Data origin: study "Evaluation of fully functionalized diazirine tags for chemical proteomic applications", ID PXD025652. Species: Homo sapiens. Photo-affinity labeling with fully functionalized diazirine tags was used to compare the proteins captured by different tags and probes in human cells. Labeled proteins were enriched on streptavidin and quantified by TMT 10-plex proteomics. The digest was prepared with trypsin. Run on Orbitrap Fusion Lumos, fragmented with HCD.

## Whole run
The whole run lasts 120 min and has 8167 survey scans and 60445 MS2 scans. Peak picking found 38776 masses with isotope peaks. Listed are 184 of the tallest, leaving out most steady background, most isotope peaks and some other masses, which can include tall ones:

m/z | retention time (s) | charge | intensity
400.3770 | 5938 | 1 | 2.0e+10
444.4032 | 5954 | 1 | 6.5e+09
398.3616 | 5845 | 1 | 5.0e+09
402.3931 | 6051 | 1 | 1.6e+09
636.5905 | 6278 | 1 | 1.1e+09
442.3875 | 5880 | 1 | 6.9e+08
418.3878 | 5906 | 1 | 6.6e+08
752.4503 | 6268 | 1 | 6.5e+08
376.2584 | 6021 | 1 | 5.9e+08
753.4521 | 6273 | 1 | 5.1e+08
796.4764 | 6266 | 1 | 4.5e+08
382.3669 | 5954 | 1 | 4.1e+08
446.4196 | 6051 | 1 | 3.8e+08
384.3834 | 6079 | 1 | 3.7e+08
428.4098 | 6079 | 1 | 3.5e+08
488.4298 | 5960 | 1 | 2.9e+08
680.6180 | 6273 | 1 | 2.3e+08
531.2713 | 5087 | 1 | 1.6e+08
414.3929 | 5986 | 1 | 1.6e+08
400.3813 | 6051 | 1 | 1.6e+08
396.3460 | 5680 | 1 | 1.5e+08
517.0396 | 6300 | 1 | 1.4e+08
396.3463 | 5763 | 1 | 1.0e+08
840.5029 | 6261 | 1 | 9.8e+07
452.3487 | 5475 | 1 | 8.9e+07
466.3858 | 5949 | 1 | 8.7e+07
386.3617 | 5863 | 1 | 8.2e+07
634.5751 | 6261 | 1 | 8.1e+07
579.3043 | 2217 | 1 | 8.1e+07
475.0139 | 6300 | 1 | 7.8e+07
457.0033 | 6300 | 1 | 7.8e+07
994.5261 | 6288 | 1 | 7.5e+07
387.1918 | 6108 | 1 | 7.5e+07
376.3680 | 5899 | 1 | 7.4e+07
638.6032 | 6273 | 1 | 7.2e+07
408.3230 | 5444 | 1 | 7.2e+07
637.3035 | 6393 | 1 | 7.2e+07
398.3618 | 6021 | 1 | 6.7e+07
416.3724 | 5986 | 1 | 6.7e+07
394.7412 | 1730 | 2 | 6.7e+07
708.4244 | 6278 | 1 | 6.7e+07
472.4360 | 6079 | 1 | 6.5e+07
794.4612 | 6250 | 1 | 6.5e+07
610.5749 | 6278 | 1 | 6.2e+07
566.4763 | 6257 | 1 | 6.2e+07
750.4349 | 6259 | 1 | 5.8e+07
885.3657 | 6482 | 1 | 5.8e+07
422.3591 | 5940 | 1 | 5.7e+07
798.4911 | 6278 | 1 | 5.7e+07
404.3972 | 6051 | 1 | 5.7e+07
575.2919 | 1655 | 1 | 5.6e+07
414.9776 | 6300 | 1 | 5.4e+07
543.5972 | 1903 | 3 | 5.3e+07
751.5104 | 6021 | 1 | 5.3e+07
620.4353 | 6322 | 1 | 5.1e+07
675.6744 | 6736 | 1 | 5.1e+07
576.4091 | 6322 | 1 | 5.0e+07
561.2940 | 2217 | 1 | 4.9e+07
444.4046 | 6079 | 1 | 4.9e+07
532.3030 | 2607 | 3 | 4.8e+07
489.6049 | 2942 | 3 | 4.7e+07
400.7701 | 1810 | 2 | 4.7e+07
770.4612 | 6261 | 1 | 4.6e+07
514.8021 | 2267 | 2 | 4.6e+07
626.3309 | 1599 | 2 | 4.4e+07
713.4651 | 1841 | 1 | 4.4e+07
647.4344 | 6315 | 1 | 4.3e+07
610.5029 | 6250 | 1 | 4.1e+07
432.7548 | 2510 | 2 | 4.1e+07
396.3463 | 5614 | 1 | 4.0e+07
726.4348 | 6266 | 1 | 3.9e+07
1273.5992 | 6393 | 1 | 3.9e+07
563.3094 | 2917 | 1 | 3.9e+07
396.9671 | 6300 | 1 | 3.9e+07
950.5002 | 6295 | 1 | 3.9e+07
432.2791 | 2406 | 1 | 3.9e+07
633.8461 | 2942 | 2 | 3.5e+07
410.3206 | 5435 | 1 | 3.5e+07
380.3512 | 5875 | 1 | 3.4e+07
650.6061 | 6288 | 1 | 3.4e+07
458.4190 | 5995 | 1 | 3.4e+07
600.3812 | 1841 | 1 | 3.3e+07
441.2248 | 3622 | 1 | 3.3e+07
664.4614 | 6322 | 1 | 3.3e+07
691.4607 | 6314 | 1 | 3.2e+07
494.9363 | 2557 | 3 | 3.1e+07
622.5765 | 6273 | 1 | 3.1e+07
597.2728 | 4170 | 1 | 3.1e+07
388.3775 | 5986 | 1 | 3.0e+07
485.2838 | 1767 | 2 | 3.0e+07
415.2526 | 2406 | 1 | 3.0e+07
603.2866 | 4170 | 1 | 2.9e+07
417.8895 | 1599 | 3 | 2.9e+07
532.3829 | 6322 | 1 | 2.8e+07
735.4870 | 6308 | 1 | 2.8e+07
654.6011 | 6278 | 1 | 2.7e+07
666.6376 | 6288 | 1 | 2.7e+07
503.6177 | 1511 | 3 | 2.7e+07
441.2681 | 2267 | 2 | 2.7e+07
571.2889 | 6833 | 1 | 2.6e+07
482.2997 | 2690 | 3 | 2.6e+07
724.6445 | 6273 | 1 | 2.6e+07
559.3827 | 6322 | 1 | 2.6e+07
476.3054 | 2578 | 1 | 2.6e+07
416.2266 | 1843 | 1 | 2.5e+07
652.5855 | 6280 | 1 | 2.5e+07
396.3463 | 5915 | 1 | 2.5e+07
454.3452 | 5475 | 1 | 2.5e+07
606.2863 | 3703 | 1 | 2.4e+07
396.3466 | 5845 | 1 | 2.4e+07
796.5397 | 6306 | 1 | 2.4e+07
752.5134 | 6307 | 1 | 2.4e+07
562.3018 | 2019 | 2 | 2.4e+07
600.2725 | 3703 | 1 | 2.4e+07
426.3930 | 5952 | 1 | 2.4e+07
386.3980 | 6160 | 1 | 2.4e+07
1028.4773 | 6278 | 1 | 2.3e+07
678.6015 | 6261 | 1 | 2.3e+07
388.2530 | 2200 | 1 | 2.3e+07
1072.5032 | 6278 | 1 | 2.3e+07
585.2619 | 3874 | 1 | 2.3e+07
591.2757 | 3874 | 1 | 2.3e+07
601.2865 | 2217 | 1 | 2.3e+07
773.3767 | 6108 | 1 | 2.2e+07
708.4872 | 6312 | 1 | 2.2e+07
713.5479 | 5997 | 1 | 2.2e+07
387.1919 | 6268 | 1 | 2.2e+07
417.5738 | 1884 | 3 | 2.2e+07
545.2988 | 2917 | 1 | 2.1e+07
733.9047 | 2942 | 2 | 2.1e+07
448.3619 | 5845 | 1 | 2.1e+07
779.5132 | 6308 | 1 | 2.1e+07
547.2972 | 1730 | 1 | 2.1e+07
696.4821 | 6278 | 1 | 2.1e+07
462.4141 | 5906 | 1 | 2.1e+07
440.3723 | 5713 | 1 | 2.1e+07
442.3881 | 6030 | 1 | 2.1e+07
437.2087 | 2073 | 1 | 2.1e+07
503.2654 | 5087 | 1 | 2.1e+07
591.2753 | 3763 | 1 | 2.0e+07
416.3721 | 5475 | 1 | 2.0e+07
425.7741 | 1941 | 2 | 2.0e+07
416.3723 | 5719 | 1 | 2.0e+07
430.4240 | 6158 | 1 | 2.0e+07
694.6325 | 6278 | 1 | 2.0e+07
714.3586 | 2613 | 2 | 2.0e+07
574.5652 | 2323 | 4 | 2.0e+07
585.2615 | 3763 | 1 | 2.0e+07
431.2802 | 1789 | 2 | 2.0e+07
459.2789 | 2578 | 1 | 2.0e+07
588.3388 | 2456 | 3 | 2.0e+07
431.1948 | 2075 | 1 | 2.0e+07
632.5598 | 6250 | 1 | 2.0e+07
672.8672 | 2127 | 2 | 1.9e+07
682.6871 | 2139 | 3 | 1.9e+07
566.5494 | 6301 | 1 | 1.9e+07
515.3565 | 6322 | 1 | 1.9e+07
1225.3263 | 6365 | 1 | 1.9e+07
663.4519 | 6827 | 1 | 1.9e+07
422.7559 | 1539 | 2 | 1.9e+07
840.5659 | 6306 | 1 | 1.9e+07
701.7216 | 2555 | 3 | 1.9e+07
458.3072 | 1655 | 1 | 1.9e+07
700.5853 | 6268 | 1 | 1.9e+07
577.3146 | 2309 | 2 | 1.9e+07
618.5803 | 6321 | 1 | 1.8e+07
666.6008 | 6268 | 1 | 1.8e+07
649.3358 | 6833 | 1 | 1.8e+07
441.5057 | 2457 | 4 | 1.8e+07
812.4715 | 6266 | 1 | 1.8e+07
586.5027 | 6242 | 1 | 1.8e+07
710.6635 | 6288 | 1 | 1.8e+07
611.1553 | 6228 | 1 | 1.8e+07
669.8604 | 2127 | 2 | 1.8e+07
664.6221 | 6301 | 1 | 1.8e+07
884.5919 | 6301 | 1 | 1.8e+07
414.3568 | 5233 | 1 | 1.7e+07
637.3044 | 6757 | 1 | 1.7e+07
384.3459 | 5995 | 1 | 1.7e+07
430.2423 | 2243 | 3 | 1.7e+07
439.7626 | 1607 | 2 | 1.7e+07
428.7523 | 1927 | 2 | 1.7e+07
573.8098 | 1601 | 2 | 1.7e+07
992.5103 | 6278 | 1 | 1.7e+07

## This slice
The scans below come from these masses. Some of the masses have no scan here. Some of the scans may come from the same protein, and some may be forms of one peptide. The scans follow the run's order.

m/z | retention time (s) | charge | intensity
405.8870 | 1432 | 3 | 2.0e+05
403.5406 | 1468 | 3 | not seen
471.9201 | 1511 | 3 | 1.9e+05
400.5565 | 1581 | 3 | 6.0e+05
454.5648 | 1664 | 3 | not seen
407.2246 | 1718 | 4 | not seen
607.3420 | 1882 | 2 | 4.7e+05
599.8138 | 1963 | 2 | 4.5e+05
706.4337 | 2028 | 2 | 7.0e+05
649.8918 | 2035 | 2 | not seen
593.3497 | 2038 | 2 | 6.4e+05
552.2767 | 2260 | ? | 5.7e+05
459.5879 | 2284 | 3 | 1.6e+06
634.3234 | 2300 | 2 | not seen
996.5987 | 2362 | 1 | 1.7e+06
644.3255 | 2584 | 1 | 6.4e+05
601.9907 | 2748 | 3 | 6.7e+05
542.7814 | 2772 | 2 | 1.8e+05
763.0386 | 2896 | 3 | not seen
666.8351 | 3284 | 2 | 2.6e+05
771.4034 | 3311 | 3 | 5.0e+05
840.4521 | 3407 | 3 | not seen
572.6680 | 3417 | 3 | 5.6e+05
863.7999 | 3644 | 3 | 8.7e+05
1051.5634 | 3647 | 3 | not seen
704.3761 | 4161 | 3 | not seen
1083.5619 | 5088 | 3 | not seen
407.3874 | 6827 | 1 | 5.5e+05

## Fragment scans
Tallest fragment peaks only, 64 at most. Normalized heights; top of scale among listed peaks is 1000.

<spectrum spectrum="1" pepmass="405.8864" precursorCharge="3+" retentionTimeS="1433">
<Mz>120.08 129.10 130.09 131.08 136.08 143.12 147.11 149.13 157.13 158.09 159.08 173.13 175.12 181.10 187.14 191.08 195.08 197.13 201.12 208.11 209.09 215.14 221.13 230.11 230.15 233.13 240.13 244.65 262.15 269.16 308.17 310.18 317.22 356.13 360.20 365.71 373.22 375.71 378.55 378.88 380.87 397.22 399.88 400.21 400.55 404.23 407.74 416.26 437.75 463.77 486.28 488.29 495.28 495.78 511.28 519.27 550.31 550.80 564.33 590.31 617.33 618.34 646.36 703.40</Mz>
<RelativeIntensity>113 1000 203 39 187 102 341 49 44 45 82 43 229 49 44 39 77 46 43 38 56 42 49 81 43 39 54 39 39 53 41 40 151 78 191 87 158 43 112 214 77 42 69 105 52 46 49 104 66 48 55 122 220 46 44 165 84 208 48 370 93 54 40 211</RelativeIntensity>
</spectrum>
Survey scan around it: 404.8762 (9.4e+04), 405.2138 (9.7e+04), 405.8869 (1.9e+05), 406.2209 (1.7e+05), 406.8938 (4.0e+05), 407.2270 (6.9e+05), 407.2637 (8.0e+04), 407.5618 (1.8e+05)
Interpretation: QPM[Oxidation]ILEKGQR
Confidence: near certain
Close rivals: none close
Source protein: Elongation factor Tu, mitochondrial (TUFM, P49411)
Peak assignments: 175.12 = y1 | 360.20 = y3 | 488.29 = y4 | 400.21 = parent-NH3 3+ | 617.33 = y5 | 365.71 = y6 2+ | 356.13 = b3-NH3 | 399.88 = parent-H2O 3+ | 209.09 = b2-NH3 | 463.77 = y8-CH4SO 2+ | 495.78 = y8 2+ | 158.09 = y1-NH3 | 244.65 = y4 2+ | 208.11 = b2-H2O

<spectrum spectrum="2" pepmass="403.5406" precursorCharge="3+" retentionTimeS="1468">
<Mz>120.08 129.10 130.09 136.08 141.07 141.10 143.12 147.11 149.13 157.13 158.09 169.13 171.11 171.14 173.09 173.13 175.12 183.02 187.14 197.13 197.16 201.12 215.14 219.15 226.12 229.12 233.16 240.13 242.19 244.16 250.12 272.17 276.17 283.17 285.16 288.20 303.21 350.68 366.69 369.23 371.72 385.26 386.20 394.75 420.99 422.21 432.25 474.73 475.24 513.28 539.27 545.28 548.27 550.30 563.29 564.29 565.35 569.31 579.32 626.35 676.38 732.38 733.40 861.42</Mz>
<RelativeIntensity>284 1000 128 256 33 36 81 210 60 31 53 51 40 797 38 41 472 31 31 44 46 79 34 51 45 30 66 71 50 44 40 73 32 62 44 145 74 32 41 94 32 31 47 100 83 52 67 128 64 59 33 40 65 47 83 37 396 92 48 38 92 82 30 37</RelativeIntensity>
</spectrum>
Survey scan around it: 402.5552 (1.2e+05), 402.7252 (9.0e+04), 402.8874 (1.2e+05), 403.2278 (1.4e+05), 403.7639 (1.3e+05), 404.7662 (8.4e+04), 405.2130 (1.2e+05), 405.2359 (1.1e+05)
Interpretation: LFSEYHEKR
Confidence: near certain
Close rivals: none close
Source protein: Haloacid dehalogenase-like hydrolase domain-containing 5 (HDHD5, Q9BXW7)
Peak assignments: 175.12 = y1 | 120.08 = imm(F) | 136.08 = imm(Y) | 474.73 = y7 2+ | 569.31 = y4 | 732.38 = y5 | 303.21 = y2 | 432.25 = y3 | 233.16 = a2 | 548.27 = y8 2+ | 158.09 = y1-NH3 | 422.21 = y6-H2O 2+ | 285.16 = y4 2+ | 366.69 = y5 2+ | 861.42 = y6 | 539.27 = y8-H2O 2+

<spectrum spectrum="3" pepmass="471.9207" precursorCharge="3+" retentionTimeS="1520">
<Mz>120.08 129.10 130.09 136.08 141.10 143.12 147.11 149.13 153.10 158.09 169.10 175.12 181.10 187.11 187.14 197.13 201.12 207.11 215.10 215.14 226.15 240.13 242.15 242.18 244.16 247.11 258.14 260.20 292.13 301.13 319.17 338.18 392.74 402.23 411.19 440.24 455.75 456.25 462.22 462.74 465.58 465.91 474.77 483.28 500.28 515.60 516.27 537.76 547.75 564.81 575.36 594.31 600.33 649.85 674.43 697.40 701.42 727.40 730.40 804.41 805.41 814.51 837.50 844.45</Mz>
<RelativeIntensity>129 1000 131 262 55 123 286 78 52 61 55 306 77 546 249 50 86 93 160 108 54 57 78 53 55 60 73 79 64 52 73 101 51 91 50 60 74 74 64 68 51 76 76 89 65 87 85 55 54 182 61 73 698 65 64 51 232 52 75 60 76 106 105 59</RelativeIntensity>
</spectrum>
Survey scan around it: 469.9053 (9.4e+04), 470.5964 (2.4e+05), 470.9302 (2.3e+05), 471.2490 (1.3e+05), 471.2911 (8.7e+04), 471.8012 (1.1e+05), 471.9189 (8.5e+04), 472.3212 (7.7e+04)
Interpretation: DVAYQYVKKGSR
Confidence: near certain
Close rivals: none close
Source protein: Single-stranded DNA-binding protein, mitochondrial (SSBP1, Q04837)
Peak assignments: 600.33 = y10 2+ | 187.11 = a2 | 175.12 = y1 | 136.08 = imm(Y) | 564.81 = y9 2+ | 215.10 = b2 | 837.50 = y7 | 483.28 = y8 2+ | 474.77 = y8-NH3 2+ | 465.91 = parent-H2O 3+ | 258.14 = a3 | 319.17 = y3 | 674.43 = y6 | 158.09 = y1-NH3 | 575.36 = y5

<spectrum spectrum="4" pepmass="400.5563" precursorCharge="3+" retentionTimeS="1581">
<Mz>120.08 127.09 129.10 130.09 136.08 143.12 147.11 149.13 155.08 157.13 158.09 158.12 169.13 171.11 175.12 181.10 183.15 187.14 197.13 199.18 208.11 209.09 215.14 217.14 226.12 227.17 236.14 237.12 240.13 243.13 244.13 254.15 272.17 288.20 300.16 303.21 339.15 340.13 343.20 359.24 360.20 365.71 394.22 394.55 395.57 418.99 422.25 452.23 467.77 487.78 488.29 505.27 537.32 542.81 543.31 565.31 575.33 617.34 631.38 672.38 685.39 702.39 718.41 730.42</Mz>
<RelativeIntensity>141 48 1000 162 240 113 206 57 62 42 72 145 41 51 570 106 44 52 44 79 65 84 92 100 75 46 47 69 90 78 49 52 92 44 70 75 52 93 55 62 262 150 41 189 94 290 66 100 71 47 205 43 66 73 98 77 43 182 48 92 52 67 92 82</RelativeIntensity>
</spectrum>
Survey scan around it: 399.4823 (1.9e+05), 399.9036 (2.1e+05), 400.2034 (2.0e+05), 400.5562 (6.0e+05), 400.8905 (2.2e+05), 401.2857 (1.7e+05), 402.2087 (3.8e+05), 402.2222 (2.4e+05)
Against scan 1, the neutral mass is about 15.99 Da lighter. The peaks in common include that scan's y1, y3, y4, y5 and y6 2+. Moved by the same mass, divided by the ion's charge: that scan's y8 2+ to 487.78.
Interpretation: QPMILEKGQR
Confidence: near certain
Close rivals: none close
Source protein: Elongation factor Tu, mitochondrial (TUFM, P49411)
Peak assignments: 175.12 = y1 | 360.20 = y3 | 488.29 = y4 | 394.55 = parent-H2O 3+ | 617.34 = y5 | 365.71 = y6 2+ | 452.23 = b4-H2O | 340.13 = b3-NH3 | 209.09 = b2-NH3 | 730.42 = y6 | 565.31 = b5-H2O | 226.12 = b2 | 158.09 = y1-NH3 | 300.16 = y5-H2O 2+ | 422.25 = y7 2+ | 208.11 = b2-H2O | 339.15 = b3-H2O | 487.78 = y8 2+ | 236.14 = y4-NH3 2+

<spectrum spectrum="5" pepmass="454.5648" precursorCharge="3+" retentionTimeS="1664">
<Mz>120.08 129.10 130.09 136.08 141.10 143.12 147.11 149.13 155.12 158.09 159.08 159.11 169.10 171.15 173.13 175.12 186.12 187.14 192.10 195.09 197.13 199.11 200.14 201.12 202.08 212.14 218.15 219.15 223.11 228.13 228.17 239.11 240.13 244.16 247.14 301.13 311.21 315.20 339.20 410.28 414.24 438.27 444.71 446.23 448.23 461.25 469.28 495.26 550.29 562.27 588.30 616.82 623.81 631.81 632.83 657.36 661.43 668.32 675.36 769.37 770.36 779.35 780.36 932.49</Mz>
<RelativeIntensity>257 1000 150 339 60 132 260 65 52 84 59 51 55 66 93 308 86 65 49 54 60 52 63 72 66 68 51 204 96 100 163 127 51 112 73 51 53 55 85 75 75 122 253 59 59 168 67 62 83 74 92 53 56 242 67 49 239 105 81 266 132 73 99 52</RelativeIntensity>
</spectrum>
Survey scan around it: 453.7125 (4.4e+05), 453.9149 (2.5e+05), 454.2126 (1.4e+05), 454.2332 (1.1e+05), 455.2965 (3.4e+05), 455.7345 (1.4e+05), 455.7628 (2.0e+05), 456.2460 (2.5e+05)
Interpretation: VSNEEKLNLC[Carbamidomethyl]R
Confidence: very likely
Close rivals: none close
Source protein: Gamma-secretase subunit PEN-2 (PSENEN, Q9NZ42)
Peak assignments: 175.12 = y1 | 631.81 = y10 2+ | 588.30 = y9 2+ | 158.09 = y1-NH3 | 675.36 = y5 | 562.27 = y4 | 448.23 = y3 | 169.10 = b2-H2O | 932.49 = y7 | 159.11 = a2

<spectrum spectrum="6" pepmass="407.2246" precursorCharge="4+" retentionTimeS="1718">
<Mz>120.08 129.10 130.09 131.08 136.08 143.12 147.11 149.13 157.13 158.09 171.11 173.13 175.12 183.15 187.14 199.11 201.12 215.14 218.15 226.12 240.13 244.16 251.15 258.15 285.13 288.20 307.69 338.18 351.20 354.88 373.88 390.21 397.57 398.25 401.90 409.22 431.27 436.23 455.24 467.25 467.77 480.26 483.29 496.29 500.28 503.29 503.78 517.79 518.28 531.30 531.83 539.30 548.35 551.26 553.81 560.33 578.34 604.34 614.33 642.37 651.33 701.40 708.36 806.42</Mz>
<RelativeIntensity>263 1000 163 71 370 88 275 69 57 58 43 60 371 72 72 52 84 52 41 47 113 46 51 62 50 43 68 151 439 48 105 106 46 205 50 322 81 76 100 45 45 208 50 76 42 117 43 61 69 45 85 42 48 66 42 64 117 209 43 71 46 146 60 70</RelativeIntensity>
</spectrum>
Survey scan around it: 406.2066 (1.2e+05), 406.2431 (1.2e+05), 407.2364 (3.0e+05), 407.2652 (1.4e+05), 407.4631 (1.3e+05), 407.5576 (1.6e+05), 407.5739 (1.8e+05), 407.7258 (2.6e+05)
Interpretation: unidentified

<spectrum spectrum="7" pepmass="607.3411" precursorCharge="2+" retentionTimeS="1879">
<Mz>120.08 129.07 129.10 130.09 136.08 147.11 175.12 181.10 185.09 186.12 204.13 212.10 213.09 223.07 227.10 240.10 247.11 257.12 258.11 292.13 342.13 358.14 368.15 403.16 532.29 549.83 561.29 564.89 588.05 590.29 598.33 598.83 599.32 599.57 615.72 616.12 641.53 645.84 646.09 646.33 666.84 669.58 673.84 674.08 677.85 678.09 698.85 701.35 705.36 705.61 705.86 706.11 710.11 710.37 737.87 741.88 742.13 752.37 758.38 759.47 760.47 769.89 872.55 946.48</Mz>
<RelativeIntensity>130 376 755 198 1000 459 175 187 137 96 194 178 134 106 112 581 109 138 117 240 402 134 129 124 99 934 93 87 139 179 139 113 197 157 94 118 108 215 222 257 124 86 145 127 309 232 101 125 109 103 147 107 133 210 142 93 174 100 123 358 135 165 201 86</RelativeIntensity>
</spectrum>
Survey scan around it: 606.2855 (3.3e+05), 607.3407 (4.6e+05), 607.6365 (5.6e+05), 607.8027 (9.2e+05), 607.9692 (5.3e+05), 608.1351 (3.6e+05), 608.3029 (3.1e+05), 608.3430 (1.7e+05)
Interpretation: DPELGLKSVQK
Confidence: near certain
Close rivals: none close
Source protein: Elongation factor Tu, mitochondrial (TUFM, P49411)
Peak assignments: 549.83 = y10 2+ | 129.10 = y1-H2O | 147.11 = y1 | 342.13 = b3 | 759.47 = y7 | 872.55 = y8 | 130.09 = y1-NH3 | 598.33 = parent-H2O 2+ | 185.09 = a2 | 213.09 = b2 | 598.83 = parent-NH3 2+

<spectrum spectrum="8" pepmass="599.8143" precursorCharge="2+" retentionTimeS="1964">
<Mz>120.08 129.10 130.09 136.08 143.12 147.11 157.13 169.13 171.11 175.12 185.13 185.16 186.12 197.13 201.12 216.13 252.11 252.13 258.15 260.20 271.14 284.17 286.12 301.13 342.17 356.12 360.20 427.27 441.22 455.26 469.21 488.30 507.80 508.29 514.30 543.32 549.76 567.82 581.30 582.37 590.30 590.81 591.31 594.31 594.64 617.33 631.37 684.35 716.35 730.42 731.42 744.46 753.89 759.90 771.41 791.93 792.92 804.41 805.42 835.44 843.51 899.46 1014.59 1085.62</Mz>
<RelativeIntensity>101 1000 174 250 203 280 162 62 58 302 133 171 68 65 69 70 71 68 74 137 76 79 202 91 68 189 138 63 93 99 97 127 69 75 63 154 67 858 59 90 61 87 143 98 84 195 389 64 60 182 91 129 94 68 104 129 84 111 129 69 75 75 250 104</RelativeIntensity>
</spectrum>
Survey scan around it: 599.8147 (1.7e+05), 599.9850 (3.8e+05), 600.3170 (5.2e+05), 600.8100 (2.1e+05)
Against scan 1, this peptide measures about 17.02 Da lighter. Recurring here: scan 1's y1, y3, y4 and y5.
Interpretation: [Gln->pyro-Glu]-QPM[Oxidation]ILEKGQR
Confidence: near certain
Close rivals: none close
Source protein: Elongation factor Tu, mitochondrial (TUFM, P49411)
Peak assignments: 567.82 = parent-CH4SO 2+ | 175.12 = y1 | 617.33 = y5 | 356.12 = b3 | 730.42 = y6 | 591.31 = parent-NH3 2+ | 360.20 = y3 | 488.30 = y4 | 469.21 = b4 | 590.81 = parent-H2O 2+ | 843.51 = y7

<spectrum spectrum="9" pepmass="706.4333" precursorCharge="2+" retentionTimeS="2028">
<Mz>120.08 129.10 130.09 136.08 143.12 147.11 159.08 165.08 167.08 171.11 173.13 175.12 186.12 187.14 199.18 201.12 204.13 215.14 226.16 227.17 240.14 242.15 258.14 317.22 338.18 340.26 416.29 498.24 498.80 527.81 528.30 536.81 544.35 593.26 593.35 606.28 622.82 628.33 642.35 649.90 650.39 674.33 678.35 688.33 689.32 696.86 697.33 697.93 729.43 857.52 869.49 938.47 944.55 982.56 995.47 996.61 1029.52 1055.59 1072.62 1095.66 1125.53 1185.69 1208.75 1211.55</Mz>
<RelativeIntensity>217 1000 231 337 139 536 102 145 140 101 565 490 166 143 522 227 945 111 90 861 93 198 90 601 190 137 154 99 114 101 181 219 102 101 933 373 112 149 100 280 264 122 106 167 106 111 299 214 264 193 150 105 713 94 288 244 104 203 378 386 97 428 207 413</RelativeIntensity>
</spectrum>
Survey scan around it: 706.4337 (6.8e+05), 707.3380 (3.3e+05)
Interpretation: ILLQSKNAGAVIGK
Confidence: near certain
Close rivals: none close
Source protein: Heterogeneous nuclear ribonucleoprotein K (HNRNPK, P61978)
Peak assignments: 129.10 = y1-H2O | 204.13 = y2 | 593.35 = y12 2+ | 227.17 = b2 | 944.55 = y10 | 317.22 = y3 | 147.11 = y1 | 199.18 = a2 | 1185.69 = y12 | 1095.66 = b11 | 1072.62 = y11 | 649.90 = y13 2+ | 729.43 = y8 | 130.09 = y1-NH3 | 536.81 = y11 2+ | 697.93 = parent-NH3 2+ | 1208.75 = b12 | 1055.59 = y11-NH3 | 242.15 = internal-LQ | 857.52 = y9 | 528.30 = y11-NH3 2+ | 186.12 = y2-H2O | 416.29 = y4 | 143.12 = internal-AV-CO | 340.26 = b3 | 498.80 = b10 2+ | 544.35 = y6 | 171.11 = internal-AV | 527.81 = y11-H2O 2+

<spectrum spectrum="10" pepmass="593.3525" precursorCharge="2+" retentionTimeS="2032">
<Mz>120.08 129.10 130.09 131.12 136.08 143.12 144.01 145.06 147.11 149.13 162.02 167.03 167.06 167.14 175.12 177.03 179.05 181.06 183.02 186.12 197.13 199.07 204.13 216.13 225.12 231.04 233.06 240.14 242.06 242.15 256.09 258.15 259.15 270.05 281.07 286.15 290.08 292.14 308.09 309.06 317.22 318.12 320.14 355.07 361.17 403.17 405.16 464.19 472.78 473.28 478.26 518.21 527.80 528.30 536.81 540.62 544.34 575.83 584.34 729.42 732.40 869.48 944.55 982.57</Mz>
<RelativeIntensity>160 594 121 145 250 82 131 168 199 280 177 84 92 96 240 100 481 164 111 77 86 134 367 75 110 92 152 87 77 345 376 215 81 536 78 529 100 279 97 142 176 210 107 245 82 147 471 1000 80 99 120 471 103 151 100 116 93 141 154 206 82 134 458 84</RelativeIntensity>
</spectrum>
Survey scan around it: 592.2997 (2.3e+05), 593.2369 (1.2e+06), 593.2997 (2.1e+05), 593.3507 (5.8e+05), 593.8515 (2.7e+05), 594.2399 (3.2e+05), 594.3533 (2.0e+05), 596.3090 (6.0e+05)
Relative to scan 9, the neutral mass is about 226.16 Da lighter. Shared peaks include scan 9's y1, y2, y3, y6, y8, y10 and y11 2+. Moved by the same mass: scan 9's b11 to 869.48 (b9 here), b12 to 982.57 (b10 here).
Interpretation: LQSKNAGAVIGK
Confidence: near certain
Close rivals: none close
Source protein: Heterogeneous nuclear ribonucleoprotein K (HNRNPK, P61978)
Peak assignments: 129.10 = y1-H2O | 944.55 = y10 | 204.13 = y2 | 242.15 = b2 | 729.42 = y8 | 147.11 = y1 | 317.22 = y3 | 584.34 = parent-H2O 2+ | 528.30 = y11-NH3 2+ | 869.48 = b9 | 130.09 = y1-NH3 | 225.12 = b2-NH3 | 527.80 = y11-H2O 2+ | 536.81 = y11 2+ | 544.34 = y6 | 982.57 = b10 | 472.78 = y10 2+ | 186.12 = y2-H2O

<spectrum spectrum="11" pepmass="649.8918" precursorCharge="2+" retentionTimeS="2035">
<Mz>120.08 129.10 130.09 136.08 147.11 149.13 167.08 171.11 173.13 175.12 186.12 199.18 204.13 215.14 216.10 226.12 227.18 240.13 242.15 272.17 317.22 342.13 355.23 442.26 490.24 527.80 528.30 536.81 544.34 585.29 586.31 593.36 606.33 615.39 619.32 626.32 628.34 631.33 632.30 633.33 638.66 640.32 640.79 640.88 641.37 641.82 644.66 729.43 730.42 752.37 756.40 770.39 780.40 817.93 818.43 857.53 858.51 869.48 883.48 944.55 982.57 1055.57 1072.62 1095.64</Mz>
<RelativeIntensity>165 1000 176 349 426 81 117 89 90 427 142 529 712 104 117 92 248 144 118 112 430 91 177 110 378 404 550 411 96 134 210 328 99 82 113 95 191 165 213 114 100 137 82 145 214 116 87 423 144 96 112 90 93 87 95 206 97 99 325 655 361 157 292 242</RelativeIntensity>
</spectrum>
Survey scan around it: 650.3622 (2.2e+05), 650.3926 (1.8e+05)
Against scan 10, the neutral mass is about 113.08 Da heavier. Recurring here: scan 10's y1, y2, y3, y6, y8, y10 and y11 2+. Shifted by that mass: that scan's b2 to 355.23 (b3 here), b9 to 982.57 (b10 here), b10 to 1095.64 (b11 here).
Interpretation: LLQSKNAGAVIGK
Confidence: near certain
Close rivals: none close
Source protein: Heterogeneous nuclear ribonucleoprotein K (HNRNPK, P61978)
Peak assignments: 129.10 = y1-H2O | 204.13 = y2 | 944.55 = y10 | 528.30 = y11-NH3 2+ | 199.18 = a2 | 317.22 = y3 | 147.11 = y1 | 729.43 = y8 | 536.81 = y11 2+ | 527.80 = y11-H2O 2+ | 982.57 = b10 | 593.36 = y12 2+ | 1072.62 = y11 | 227.18 = b2 | 1095.64 = b11 | 857.53 = y9 | 355.23 = b3 | 130.09 = y1-NH3 | 1055.57 = y11-NH3 | 640.88 = parent-H2O 2+ | 186.12 = y2-H2O | 242.15 = internal-LQ | 216.10 = internal-QS | 442.26 = b4 | 544.34 = y6 | 171.11 = internal-AV | 615.39 = y7

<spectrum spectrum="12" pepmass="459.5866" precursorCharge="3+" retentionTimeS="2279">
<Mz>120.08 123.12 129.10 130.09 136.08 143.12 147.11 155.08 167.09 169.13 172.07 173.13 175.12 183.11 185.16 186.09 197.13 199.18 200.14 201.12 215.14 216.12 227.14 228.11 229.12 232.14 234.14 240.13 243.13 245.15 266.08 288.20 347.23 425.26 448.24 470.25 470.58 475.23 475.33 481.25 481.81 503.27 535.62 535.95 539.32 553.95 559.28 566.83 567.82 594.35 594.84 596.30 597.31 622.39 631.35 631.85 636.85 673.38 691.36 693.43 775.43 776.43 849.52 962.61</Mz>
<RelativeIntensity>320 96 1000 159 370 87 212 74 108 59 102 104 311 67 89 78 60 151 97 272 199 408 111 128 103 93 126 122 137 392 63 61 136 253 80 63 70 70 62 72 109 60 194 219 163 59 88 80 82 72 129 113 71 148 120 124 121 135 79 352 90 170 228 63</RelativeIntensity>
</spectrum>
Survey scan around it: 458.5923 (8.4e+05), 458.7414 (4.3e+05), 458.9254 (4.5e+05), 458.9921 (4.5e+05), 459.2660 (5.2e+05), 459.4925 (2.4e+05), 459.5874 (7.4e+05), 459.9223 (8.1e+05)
Interpretation: NGQDLGVAFKISK
Confidence: near certain
Close rivals: none close
Source protein: Heterogeneous nuclear ribonucleoprotein U (HNRNPU, Q00839)
Peak assignments: 129.10 = y1-H2O | 693.43 = y6 | 120.08 = imm(F) | 425.26 = y8 2+ | 849.52 = y8 | 147.11 = y1 | 539.32 = y10 2+ | 130.09 = y1-NH3 | 622.39 = y5 | 347.23 = y3 | 594.84 = y11-NH3 2+ | 234.14 = y2 | 631.85 = y12 2+ | 481.81 = y9 2+ | 172.07 = b2 | 594.35 = y11-H2O 2+ | 962.61 = y9 | 475.33 = y4

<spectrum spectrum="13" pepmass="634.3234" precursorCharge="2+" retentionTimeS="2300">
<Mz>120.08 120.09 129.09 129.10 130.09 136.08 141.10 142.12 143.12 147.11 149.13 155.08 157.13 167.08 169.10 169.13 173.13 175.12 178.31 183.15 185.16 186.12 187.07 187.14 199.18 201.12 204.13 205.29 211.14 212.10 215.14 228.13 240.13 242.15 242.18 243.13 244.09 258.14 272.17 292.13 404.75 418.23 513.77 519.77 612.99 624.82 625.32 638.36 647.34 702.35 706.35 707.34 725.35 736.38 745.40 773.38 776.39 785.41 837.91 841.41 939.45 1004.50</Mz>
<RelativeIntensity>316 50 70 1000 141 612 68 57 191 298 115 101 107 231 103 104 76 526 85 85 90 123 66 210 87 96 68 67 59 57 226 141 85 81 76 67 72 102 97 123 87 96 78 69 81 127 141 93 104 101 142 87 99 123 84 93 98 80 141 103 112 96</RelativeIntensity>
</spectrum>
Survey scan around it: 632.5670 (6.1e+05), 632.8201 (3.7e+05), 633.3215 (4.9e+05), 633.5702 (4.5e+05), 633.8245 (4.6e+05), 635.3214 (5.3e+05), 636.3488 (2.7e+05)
Interpretation: unknown

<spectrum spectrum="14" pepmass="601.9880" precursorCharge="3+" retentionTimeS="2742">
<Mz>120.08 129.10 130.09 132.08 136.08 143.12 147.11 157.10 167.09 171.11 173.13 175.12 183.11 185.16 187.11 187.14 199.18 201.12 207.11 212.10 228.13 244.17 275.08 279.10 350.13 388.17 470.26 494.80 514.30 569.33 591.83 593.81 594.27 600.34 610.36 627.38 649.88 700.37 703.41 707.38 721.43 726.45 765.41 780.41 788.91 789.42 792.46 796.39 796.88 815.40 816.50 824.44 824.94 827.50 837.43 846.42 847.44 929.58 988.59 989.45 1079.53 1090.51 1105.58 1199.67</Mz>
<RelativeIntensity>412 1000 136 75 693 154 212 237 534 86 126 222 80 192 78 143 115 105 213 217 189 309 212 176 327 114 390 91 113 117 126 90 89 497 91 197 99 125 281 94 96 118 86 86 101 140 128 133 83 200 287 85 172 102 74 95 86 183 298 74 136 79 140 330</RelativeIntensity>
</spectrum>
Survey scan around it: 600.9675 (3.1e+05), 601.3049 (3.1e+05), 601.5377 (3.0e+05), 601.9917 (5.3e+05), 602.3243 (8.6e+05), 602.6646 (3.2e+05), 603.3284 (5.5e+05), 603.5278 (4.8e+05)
Interpretation: GVAYDVPNPVFLEQKK
Confidence: near certain
Close rivals: none close
Source protein: Lanosterol 14-alpha demethylase (CYP51A1, Q16850)
Peak assignments: 129.10 = a2 | 136.08 = imm(Y) | 600.34 = y10 2+ | 120.08 = imm(F) | 1199.67 = y10 | 350.13 = internal-AYD | 988.59 = y8 | 157.10 = b2 | 212.10 = internal-PN | 147.11 = y1 | 627.38 = y5-H2O | 228.13 = b3 | 279.10 = internal-YD | 143.12 = internal-VA-CO | 789.42 = y13 2+ isotope | 130.09 = y1-NH3 | 792.46 = y6 | 591.83 = y10-NH3 2+ | 514.30 = y4-H2O | 788.91 = y13 2+ | 649.88 = y11 2+ | 707.38 = y12 2+ | 494.80 = y8 2+ | 780.41 = y13-NH3 2+ | 171.11 = internal-VA | 824.44 = y14 2+
Likely also present: KGINTLVTYDMVPEPK (3+, m/z 602.32): 244.17 = y2 | 470.26 = y4 | 569.33 = y5 | 700.37 = y6 | 726.45 = b7 | 815.40 = y7 | 827.50 = b8 | 1105.58 = b10

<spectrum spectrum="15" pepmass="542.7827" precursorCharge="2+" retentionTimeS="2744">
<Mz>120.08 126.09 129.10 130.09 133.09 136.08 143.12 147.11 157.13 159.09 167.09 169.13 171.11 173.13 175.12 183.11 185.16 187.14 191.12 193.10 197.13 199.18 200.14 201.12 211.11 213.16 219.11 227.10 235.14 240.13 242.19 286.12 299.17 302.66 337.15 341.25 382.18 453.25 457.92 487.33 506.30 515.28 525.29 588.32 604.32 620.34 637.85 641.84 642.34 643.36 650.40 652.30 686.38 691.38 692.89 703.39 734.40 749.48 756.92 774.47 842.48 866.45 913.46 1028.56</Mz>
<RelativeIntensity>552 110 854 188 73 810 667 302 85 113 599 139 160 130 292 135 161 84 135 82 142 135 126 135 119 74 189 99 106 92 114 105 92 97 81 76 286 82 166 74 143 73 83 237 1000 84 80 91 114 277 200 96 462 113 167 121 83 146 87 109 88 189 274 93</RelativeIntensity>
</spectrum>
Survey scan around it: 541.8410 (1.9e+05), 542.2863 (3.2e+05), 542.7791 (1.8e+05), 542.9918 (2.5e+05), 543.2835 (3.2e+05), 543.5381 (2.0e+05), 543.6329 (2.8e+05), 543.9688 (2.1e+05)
Interpretation: FAYVPFGAGR
Confidence: very likely
Close rivals: none close
Source protein: Lanosterol 14-alpha demethylase (CYP51A1, Q16850)
Peak assignments: 604.32 = y6 | 136.08 = imm(Y) | 120.08 = imm(F) | 175.12 = y1 | 382.18 = b3 | 866.45 = y8 | 219.11 = b2 | 191.12 = a2 | 703.39 = y7 | 302.66 = y6 2+

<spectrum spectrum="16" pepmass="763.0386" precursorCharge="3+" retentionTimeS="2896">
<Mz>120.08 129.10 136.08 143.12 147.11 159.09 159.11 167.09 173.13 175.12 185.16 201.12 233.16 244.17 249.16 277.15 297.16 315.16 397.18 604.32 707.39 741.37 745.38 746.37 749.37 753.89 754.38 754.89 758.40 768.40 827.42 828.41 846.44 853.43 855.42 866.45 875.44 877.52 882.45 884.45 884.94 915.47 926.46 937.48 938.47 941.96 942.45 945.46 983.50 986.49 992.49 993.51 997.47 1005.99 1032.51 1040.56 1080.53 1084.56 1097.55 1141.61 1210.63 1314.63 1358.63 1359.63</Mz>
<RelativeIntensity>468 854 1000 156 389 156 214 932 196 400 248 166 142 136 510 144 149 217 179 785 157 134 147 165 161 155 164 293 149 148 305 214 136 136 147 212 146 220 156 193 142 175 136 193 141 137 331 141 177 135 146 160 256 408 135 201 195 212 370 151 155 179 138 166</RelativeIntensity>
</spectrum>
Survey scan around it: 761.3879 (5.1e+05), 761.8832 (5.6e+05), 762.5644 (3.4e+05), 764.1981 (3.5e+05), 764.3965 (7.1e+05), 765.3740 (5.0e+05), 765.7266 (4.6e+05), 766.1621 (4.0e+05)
Relative to scan 15, this peptide measures about 1202.54 Da heavier. The peaks in common include scan 15's y1, y6 and y8.
Interpretation: YLQDNPASGEKFAYVPFGAGR
Confidence: very likely
Close rivals: none close
Source protein: Lanosterol 14-alpha demethylase (CYP51A1, Q16850)
Peak assignments: 136.08 = imm(Y) | 604.32 = y6 | 249.16 = a2 | 120.08 = imm(F) | 1005.99 = y19 2+ | 175.12 = y1 | 827.42 = y16 2+ | 997.47 = y19-NH3 2+ | 315.16 = internal-GEK | 866.45 = y8 | 1084.56 = y10 | 884.45 = y17 2+ | 937.48 = y9 | 297.16 = internal-GEK-H2O | 875.44 = y17-H2O 2+ | 277.15 = b2 | 941.96 = y18 2+

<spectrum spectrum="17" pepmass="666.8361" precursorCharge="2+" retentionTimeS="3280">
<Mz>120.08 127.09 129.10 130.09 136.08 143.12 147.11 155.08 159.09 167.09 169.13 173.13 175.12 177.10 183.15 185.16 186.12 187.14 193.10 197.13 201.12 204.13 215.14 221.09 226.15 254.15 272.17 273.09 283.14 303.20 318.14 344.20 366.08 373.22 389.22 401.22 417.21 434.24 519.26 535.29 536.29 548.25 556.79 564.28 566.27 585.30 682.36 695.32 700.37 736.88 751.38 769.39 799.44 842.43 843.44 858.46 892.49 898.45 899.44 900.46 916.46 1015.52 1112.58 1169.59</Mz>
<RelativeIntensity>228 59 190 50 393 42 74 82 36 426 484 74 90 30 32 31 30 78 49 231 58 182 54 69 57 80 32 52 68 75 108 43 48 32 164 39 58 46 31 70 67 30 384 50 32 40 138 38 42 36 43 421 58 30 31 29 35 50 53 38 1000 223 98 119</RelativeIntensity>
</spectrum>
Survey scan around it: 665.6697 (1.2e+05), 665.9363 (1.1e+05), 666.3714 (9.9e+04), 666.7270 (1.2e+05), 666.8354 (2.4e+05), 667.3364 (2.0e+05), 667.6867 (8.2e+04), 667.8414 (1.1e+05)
Interpretation: YGPVFSFTMVGK
Confidence: near certain
Close rivals: none close
Source protein: Lanosterol 14-alpha demethylase (CYP51A1, Q16850)
Peak assignments: 916.46 = y8 | 169.13 = internal-PV-CO | 769.39 = y7 | 136.08 = imm(Y) | 556.79 = y10 2+ | 197.13 = internal-PV | 120.08 = imm(F) | 1015.52 = y9 | 129.10 = y1-H2O | 204.13 = y2 | 389.22 = a4 | 682.36 = y6 | 1169.59 = y11 | 318.14 = b3 | 1112.58 = y10 | 155.08 = internal-GP | 254.15 = internal-GPV | 303.20 = y3 | 147.11 = y1 | 535.29 = y5 | 221.09 = b2 | 536.29 = a5 | 127.09 = internal-GP-CO | 417.21 = b4 | 899.44 = y8-H2O isotope | 130.09 = y1-NH3 | 898.45 = y8-H2O | 564.28 = b5 | 193.10 = a2 | 434.24 = y4 | 751.38 = y7-H2O | 344.20 = internal-PVF | 585.30 = y11 2+ | 401.22 = internal-GPVF | 186.12 = y2-H2O

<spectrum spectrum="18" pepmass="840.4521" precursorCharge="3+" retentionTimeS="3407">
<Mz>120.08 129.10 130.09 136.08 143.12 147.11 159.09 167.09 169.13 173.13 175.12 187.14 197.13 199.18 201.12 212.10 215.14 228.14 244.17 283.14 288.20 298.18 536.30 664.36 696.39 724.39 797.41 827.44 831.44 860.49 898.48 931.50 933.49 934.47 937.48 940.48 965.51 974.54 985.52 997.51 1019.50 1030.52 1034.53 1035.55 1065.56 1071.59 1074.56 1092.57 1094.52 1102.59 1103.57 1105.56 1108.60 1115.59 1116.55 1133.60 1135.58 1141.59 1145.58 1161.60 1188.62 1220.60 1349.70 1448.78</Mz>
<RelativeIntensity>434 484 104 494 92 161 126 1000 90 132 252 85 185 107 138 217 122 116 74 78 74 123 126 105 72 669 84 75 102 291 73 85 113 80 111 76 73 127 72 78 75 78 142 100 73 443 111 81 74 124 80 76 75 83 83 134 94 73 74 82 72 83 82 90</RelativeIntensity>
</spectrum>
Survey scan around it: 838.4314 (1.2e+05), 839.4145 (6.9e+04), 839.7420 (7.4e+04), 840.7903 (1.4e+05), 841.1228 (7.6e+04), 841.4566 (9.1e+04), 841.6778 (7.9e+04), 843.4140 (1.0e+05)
Interpretation: LTTPVFGKGVAYDVPNPVFLEQK
Confidence: very likely
Close rivals: none close
Source protein: Lanosterol 14-alpha demethylase (CYP51A1, Q16850)
Peak assignments: 136.08 = imm(Y) | 129.10 = y1-H2O | 1071.59 = y9 | 120.08 = imm(F) | 860.49 = y7 | 197.13 = b2-H2O | 147.11 = y1 | 974.54 = y8 | 536.30 = y9 2+ | 1102.59 = y20 2+ | 298.18 = b3-H2O | 215.14 = b2 | 228.14 = internal-GVA | 664.36 = y5 | 130.09 = y1-NH3 | 1448.78 = b14 | 187.14 = a2 | 1349.70 = b13

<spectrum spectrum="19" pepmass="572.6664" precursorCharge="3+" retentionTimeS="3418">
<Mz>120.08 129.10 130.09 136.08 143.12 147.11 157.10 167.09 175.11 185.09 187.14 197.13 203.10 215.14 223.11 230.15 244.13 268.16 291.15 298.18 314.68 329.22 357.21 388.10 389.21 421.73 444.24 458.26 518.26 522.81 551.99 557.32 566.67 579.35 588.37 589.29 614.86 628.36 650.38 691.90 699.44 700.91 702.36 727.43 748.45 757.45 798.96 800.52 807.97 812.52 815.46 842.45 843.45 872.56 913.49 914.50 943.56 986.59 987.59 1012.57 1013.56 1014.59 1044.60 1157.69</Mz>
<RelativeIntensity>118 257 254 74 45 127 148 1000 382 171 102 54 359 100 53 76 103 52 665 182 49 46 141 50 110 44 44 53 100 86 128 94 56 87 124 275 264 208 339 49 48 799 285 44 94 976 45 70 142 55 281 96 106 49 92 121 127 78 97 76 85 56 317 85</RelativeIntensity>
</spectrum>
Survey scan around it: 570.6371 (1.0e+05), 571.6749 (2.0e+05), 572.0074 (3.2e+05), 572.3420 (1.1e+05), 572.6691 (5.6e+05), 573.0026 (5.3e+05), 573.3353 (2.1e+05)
Interpretation: TTLTAAITKILAEGGGAK
Confidence: near certain
Close rivals: none close
Source protein: Elongation factor Tu, mitochondrial (TUFM, P49411)
Peak assignments: 757.45 = y16 2+ | 700.91 = y15 2+ | 175.11 = a2 | 203.10 = b2 | 650.38 = y14 2+ | 1044.60 = y11 | 815.46 = y9 | 589.29 = y7 | 614.86 = y13 2+ | 129.10 = y1-H2O | 130.09 = y1-NH3 | 298.18 = b3-H2O | 185.09 = b2-H2O | 807.97 = y17 2+ | 357.21 = internal-LTAA | 147.11 = y1 | 943.56 = y10 | 389.21 = y5 | 244.13 = internal-TAA | 187.14 = internal-TL-CO | 518.26 = y6 | 215.14 = internal-TL | 748.45 = y16-H2O 2+ | 579.35 = y12 2+ | 522.81 = y11 2+ | 1157.69 = y12 | 230.15 = internal-TK | 566.67 = parent-H2O 3+ | 197.13 = internal-TL-H2O | 691.90 = y15-H2O 2+ | 798.96 = y17-H2O 2+

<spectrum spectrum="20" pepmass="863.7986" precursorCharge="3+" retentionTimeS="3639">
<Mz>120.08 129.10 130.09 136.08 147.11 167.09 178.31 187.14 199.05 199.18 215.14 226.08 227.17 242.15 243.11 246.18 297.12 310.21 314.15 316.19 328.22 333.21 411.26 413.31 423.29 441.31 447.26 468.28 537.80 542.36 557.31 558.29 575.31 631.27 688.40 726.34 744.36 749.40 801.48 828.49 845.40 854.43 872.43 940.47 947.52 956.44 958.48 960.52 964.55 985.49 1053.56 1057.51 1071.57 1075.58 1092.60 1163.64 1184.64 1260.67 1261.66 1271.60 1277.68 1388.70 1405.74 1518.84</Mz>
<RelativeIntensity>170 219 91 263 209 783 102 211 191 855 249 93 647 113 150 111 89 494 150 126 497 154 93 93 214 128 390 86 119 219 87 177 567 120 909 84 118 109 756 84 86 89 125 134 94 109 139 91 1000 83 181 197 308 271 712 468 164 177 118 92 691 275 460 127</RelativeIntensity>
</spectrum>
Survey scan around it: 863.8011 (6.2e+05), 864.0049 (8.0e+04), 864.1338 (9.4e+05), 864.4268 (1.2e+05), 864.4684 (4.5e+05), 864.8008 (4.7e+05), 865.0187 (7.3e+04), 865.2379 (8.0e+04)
Interpretation: IITITGTQDQIQNAQYLLQNSVK
Confidence: near certain
Close rivals: none close
Source protein: Heterogeneous nuclear ribonucleoprotein K (HNRNPK, P61978)
Peak assignments: 964.55 = y8 | 688.40 = y6 | 199.18 = a2 | 801.48 = y7 | 1092.60 = y9 | 1277.68 = y11 | 227.17 = b2 | 575.31 = y5 | 328.22 = b3 | 310.21 = b3-H2O | 1163.64 = y10 | 1405.74 = y12 | 447.26 = y4 | 1071.57 = b10 | 1075.58 = y9-NH3 | 136.08 = imm(Y) | 215.14 = internal-IT | 129.10 = y1-H2O | 542.36 = b5 | 423.29 = b4-H2O | 187.14 = internal-IT-CO | 147.11 = y1 | 1053.56 = b10-H2O | 558.29 = y5-NH3 | 1184.64 = b11 | 333.21 = y3 | 243.11 = internal-QN | 314.15 = internal-QNA | 441.31 = b4 | 1518.84 = y13 | 316.19 = y3-NH3 | 537.80 = y9-H2O 2+ | 242.15 = internal-QI | 246.18 = y2 | 947.52 = y8-NH3 | 413.31 = a4 | 130.09 = y1-NH3 | 557.31 = y5-H2O

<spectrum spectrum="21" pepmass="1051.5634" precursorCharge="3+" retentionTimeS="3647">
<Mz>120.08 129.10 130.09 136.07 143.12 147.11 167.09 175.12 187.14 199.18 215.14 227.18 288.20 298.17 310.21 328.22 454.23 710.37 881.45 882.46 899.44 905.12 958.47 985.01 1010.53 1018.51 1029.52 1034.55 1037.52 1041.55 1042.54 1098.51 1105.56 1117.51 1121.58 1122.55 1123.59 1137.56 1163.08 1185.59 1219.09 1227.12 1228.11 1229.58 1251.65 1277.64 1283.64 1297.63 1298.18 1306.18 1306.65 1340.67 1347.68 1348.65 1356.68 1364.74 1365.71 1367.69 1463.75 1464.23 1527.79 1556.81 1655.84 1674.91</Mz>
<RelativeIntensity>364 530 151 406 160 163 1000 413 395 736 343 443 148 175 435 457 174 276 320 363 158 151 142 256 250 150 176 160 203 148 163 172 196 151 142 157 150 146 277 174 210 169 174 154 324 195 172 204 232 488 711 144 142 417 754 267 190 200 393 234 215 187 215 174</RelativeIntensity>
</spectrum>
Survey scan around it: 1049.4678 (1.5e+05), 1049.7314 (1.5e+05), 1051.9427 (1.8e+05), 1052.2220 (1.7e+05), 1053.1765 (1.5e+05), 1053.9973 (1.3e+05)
Compared with scan 20, this peptide measures about 563.29 Da heavier. Shared peaks include that scan's b2, b3 and y1. Moved by the same mass: that scan's y4 to 1010.53 (y9 here).
Interpretation: IITITGTQDQIQNAQYLLQNSVKQYSGK
Confidence: very likely
Close rivals: none close
Source protein: Heterogeneous nuclear ribonucleoprotein K (HNRNPK, P61978)
Peak assignments: 1356.68 = y24 2+ | 199.18 = a2 | 129.10 = y1-H2O | 1306.18 = y23 2+ | 328.22 = b3 | 227.18 = b2 | 310.21 = b3-H2O | 136.07 = imm(Y) | 187.14 = internal-IT-CO | 1463.75 = y26 2+ | 215.14 = internal-IT | 1251.65 = y11 | 1163.08 = y20 2+ | 710.37 = y6 | 1364.74 = y12 | 985.01 = y17 2+ | 1010.53 = y9 | 1527.79 = y13 | 1655.84 = y14 | 1297.63 = y23-NH3 2+ | 1277.64 = y22 2+ | 454.23 = y4 | 1227.12 = y21 2+ | 147.11 = y1 | 130.09 = y1-NH3 | 1041.55 = y18 2+ | 1347.68 = y24-H2O 2+ | 1121.58 = y10-NH3

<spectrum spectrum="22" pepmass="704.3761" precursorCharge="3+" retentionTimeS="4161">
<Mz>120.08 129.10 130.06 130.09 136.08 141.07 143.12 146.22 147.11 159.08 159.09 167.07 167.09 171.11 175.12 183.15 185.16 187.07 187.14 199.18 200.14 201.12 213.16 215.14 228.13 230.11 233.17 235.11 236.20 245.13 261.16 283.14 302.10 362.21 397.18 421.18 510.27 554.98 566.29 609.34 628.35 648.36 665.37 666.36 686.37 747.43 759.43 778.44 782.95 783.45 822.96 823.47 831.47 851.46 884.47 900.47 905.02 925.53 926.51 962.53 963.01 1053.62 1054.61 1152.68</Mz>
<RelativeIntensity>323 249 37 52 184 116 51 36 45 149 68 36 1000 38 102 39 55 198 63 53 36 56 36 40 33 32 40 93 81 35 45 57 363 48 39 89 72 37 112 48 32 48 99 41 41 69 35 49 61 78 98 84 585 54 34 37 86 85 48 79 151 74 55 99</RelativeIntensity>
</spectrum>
Interpretation: GEDFPANNIVKFLVGFTNK picked at isotope +1
Confidence: very likely
Close rivals: none close
Source protein: Translocon-associated protein subunit alpha (SSR1, P43307)
Peak assignments: 831.47 = y15 2+ | 302.10 = b3 | 120.08 = imm(F) | 129.10 = y1-H2O | 187.07 = b2 | 159.08 = a2 | 566.29 = y5 | 665.37 = y6 | 1152.68 = y10 | 822.96 = y15-NH3 2+ | 905.02 = y16 2+ | 925.53 = y8 | 962.53 = y17 2+ | 783.45 = y14 2+ isotope | 1053.62 = y9 | 510.27 = internal-PANNI | 747.43 = y13 2+ | 782.95 = y14 2+ | 185.16 = internal-IV-CO | 130.09 = y1-NH3 | 778.44 = y7 | 362.21 = y3 | 147.11 = y1 | 261.16 = y2 | 397.18 = internal-PANN | 213.16 = internal-IV | 200.14 = internal-NI-CO | 228.13 = internal-NI

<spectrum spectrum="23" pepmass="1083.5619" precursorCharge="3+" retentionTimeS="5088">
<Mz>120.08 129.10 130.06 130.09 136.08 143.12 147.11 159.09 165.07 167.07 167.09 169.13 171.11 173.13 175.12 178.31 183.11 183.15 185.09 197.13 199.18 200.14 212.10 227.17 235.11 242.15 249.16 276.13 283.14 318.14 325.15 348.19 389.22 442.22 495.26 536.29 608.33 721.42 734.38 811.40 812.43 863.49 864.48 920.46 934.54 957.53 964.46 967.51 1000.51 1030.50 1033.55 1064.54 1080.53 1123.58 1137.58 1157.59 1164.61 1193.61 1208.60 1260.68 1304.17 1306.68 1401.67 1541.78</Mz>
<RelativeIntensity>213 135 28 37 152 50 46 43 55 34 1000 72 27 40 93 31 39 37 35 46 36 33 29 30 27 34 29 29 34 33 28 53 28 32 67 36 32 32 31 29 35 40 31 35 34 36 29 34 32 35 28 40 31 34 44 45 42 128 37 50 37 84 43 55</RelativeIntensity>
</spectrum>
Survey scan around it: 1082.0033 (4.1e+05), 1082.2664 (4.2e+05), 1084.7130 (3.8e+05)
Interpretation: YGPVFSFTMVGKTFTYLLGSDAAALLFNSK picked at isotope +3
Confidence: very likely
Close rivals: none close
Source protein: Lanosterol 14-alpha demethylase (CYP51A1, Q16850)
Peak assignments: 120.08 = imm(F) | 136.08 = imm(Y) | 129.10 = y1-H2O | 1193.61 = y12 | 1306.68 = y13 | 495.26 = y4 | 1541.78 = y29 2+ | 348.19 = y3 | 147.11 = y1 | 863.49 = y8 | 130.09 = y1-NH3 | 934.54 = y9 | 318.14 = b3 | 721.42 = y6

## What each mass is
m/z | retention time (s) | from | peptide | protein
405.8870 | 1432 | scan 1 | QPM[Oxidation]ILEKGQR | TUFM
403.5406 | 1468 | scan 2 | LFSEYHEKR | HDHD5
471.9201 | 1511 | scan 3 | DVAYQYVKKGSR | SSBP1
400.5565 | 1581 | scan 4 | QPMILEKGQR | TUFM
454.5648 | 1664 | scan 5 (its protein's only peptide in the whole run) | VSNEEKLNLC[Carbamidomethyl]R | PSENEN (rests on one peptide)
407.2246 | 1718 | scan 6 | unknown | -
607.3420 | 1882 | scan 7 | DPELGLKSVQK | TUFM
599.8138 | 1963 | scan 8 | [Gln->pyro-Glu]-QPM[Oxidation]ILEKGQR | TUFM
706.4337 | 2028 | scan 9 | ILLQSKNAGAVIGK | HNRNPK
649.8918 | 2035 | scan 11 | LLQSKNAGAVIGK | HNRNPK
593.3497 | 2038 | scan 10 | LQSKNAGAVIGK | HNRNPK
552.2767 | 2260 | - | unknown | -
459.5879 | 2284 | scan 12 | NGQDLGVAFKISK | HNRNPU
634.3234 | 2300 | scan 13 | unknown | -
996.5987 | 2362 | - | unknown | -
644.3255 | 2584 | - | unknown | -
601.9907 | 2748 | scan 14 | GVAYDVPNPVFLEQKK | CYP51A1
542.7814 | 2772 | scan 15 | FAYVPFGAGR | CYP51A1
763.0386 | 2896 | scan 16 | YLQDNPASGEKFAYVPFGAGR | CYP51A1
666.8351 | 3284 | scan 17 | YGPVFSFTMVGK | CYP51A1
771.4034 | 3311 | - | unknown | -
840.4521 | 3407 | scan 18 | LTTPVFGKGVAYDVPNPVFLEQK | CYP51A1
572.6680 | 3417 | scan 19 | TTLTAAITKILAEGGGAK | TUFM
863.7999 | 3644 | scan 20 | IITITGTQDQIQNAQYLLQNSVK | HNRNPK
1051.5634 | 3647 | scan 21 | IITITGTQDQIQNAQYLLQNSVKQYSGK | HNRNPK
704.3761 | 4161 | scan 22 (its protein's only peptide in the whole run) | GEDFPANNIVKFLVGFTNK picked at isotope +1 | SSR1 (rests on one peptide)
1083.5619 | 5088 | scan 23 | YGPVFSFTMVGKTFTYLLGSDAAALLFNSK picked at isotope +3 | CYP51A1
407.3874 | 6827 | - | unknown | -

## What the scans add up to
- Scans 1, 4, 7, 8 and 19: 3 peptides of Elongation factor Tu, mitochondrial (TUFM, P49411). These scans cover residues 74-91, 231-241 and 415-424 of its 455 residues.
- Scans 9, 10, 11, 20 and 21: 5 peptides of Heterogeneous nuclear ribonucleoprotein K (HNRNPK, P61978). These scans cover residues 47-60 and 434-461 of its 463 residues.
- Scans 14, 15, 16, 17, 18 and 23: 6 peptides of Lanosterol 14-alpha demethylase (CYP51A1, Q16850). These scans cover residues 98-127, 140-163 and 432-452 of its 509 residues.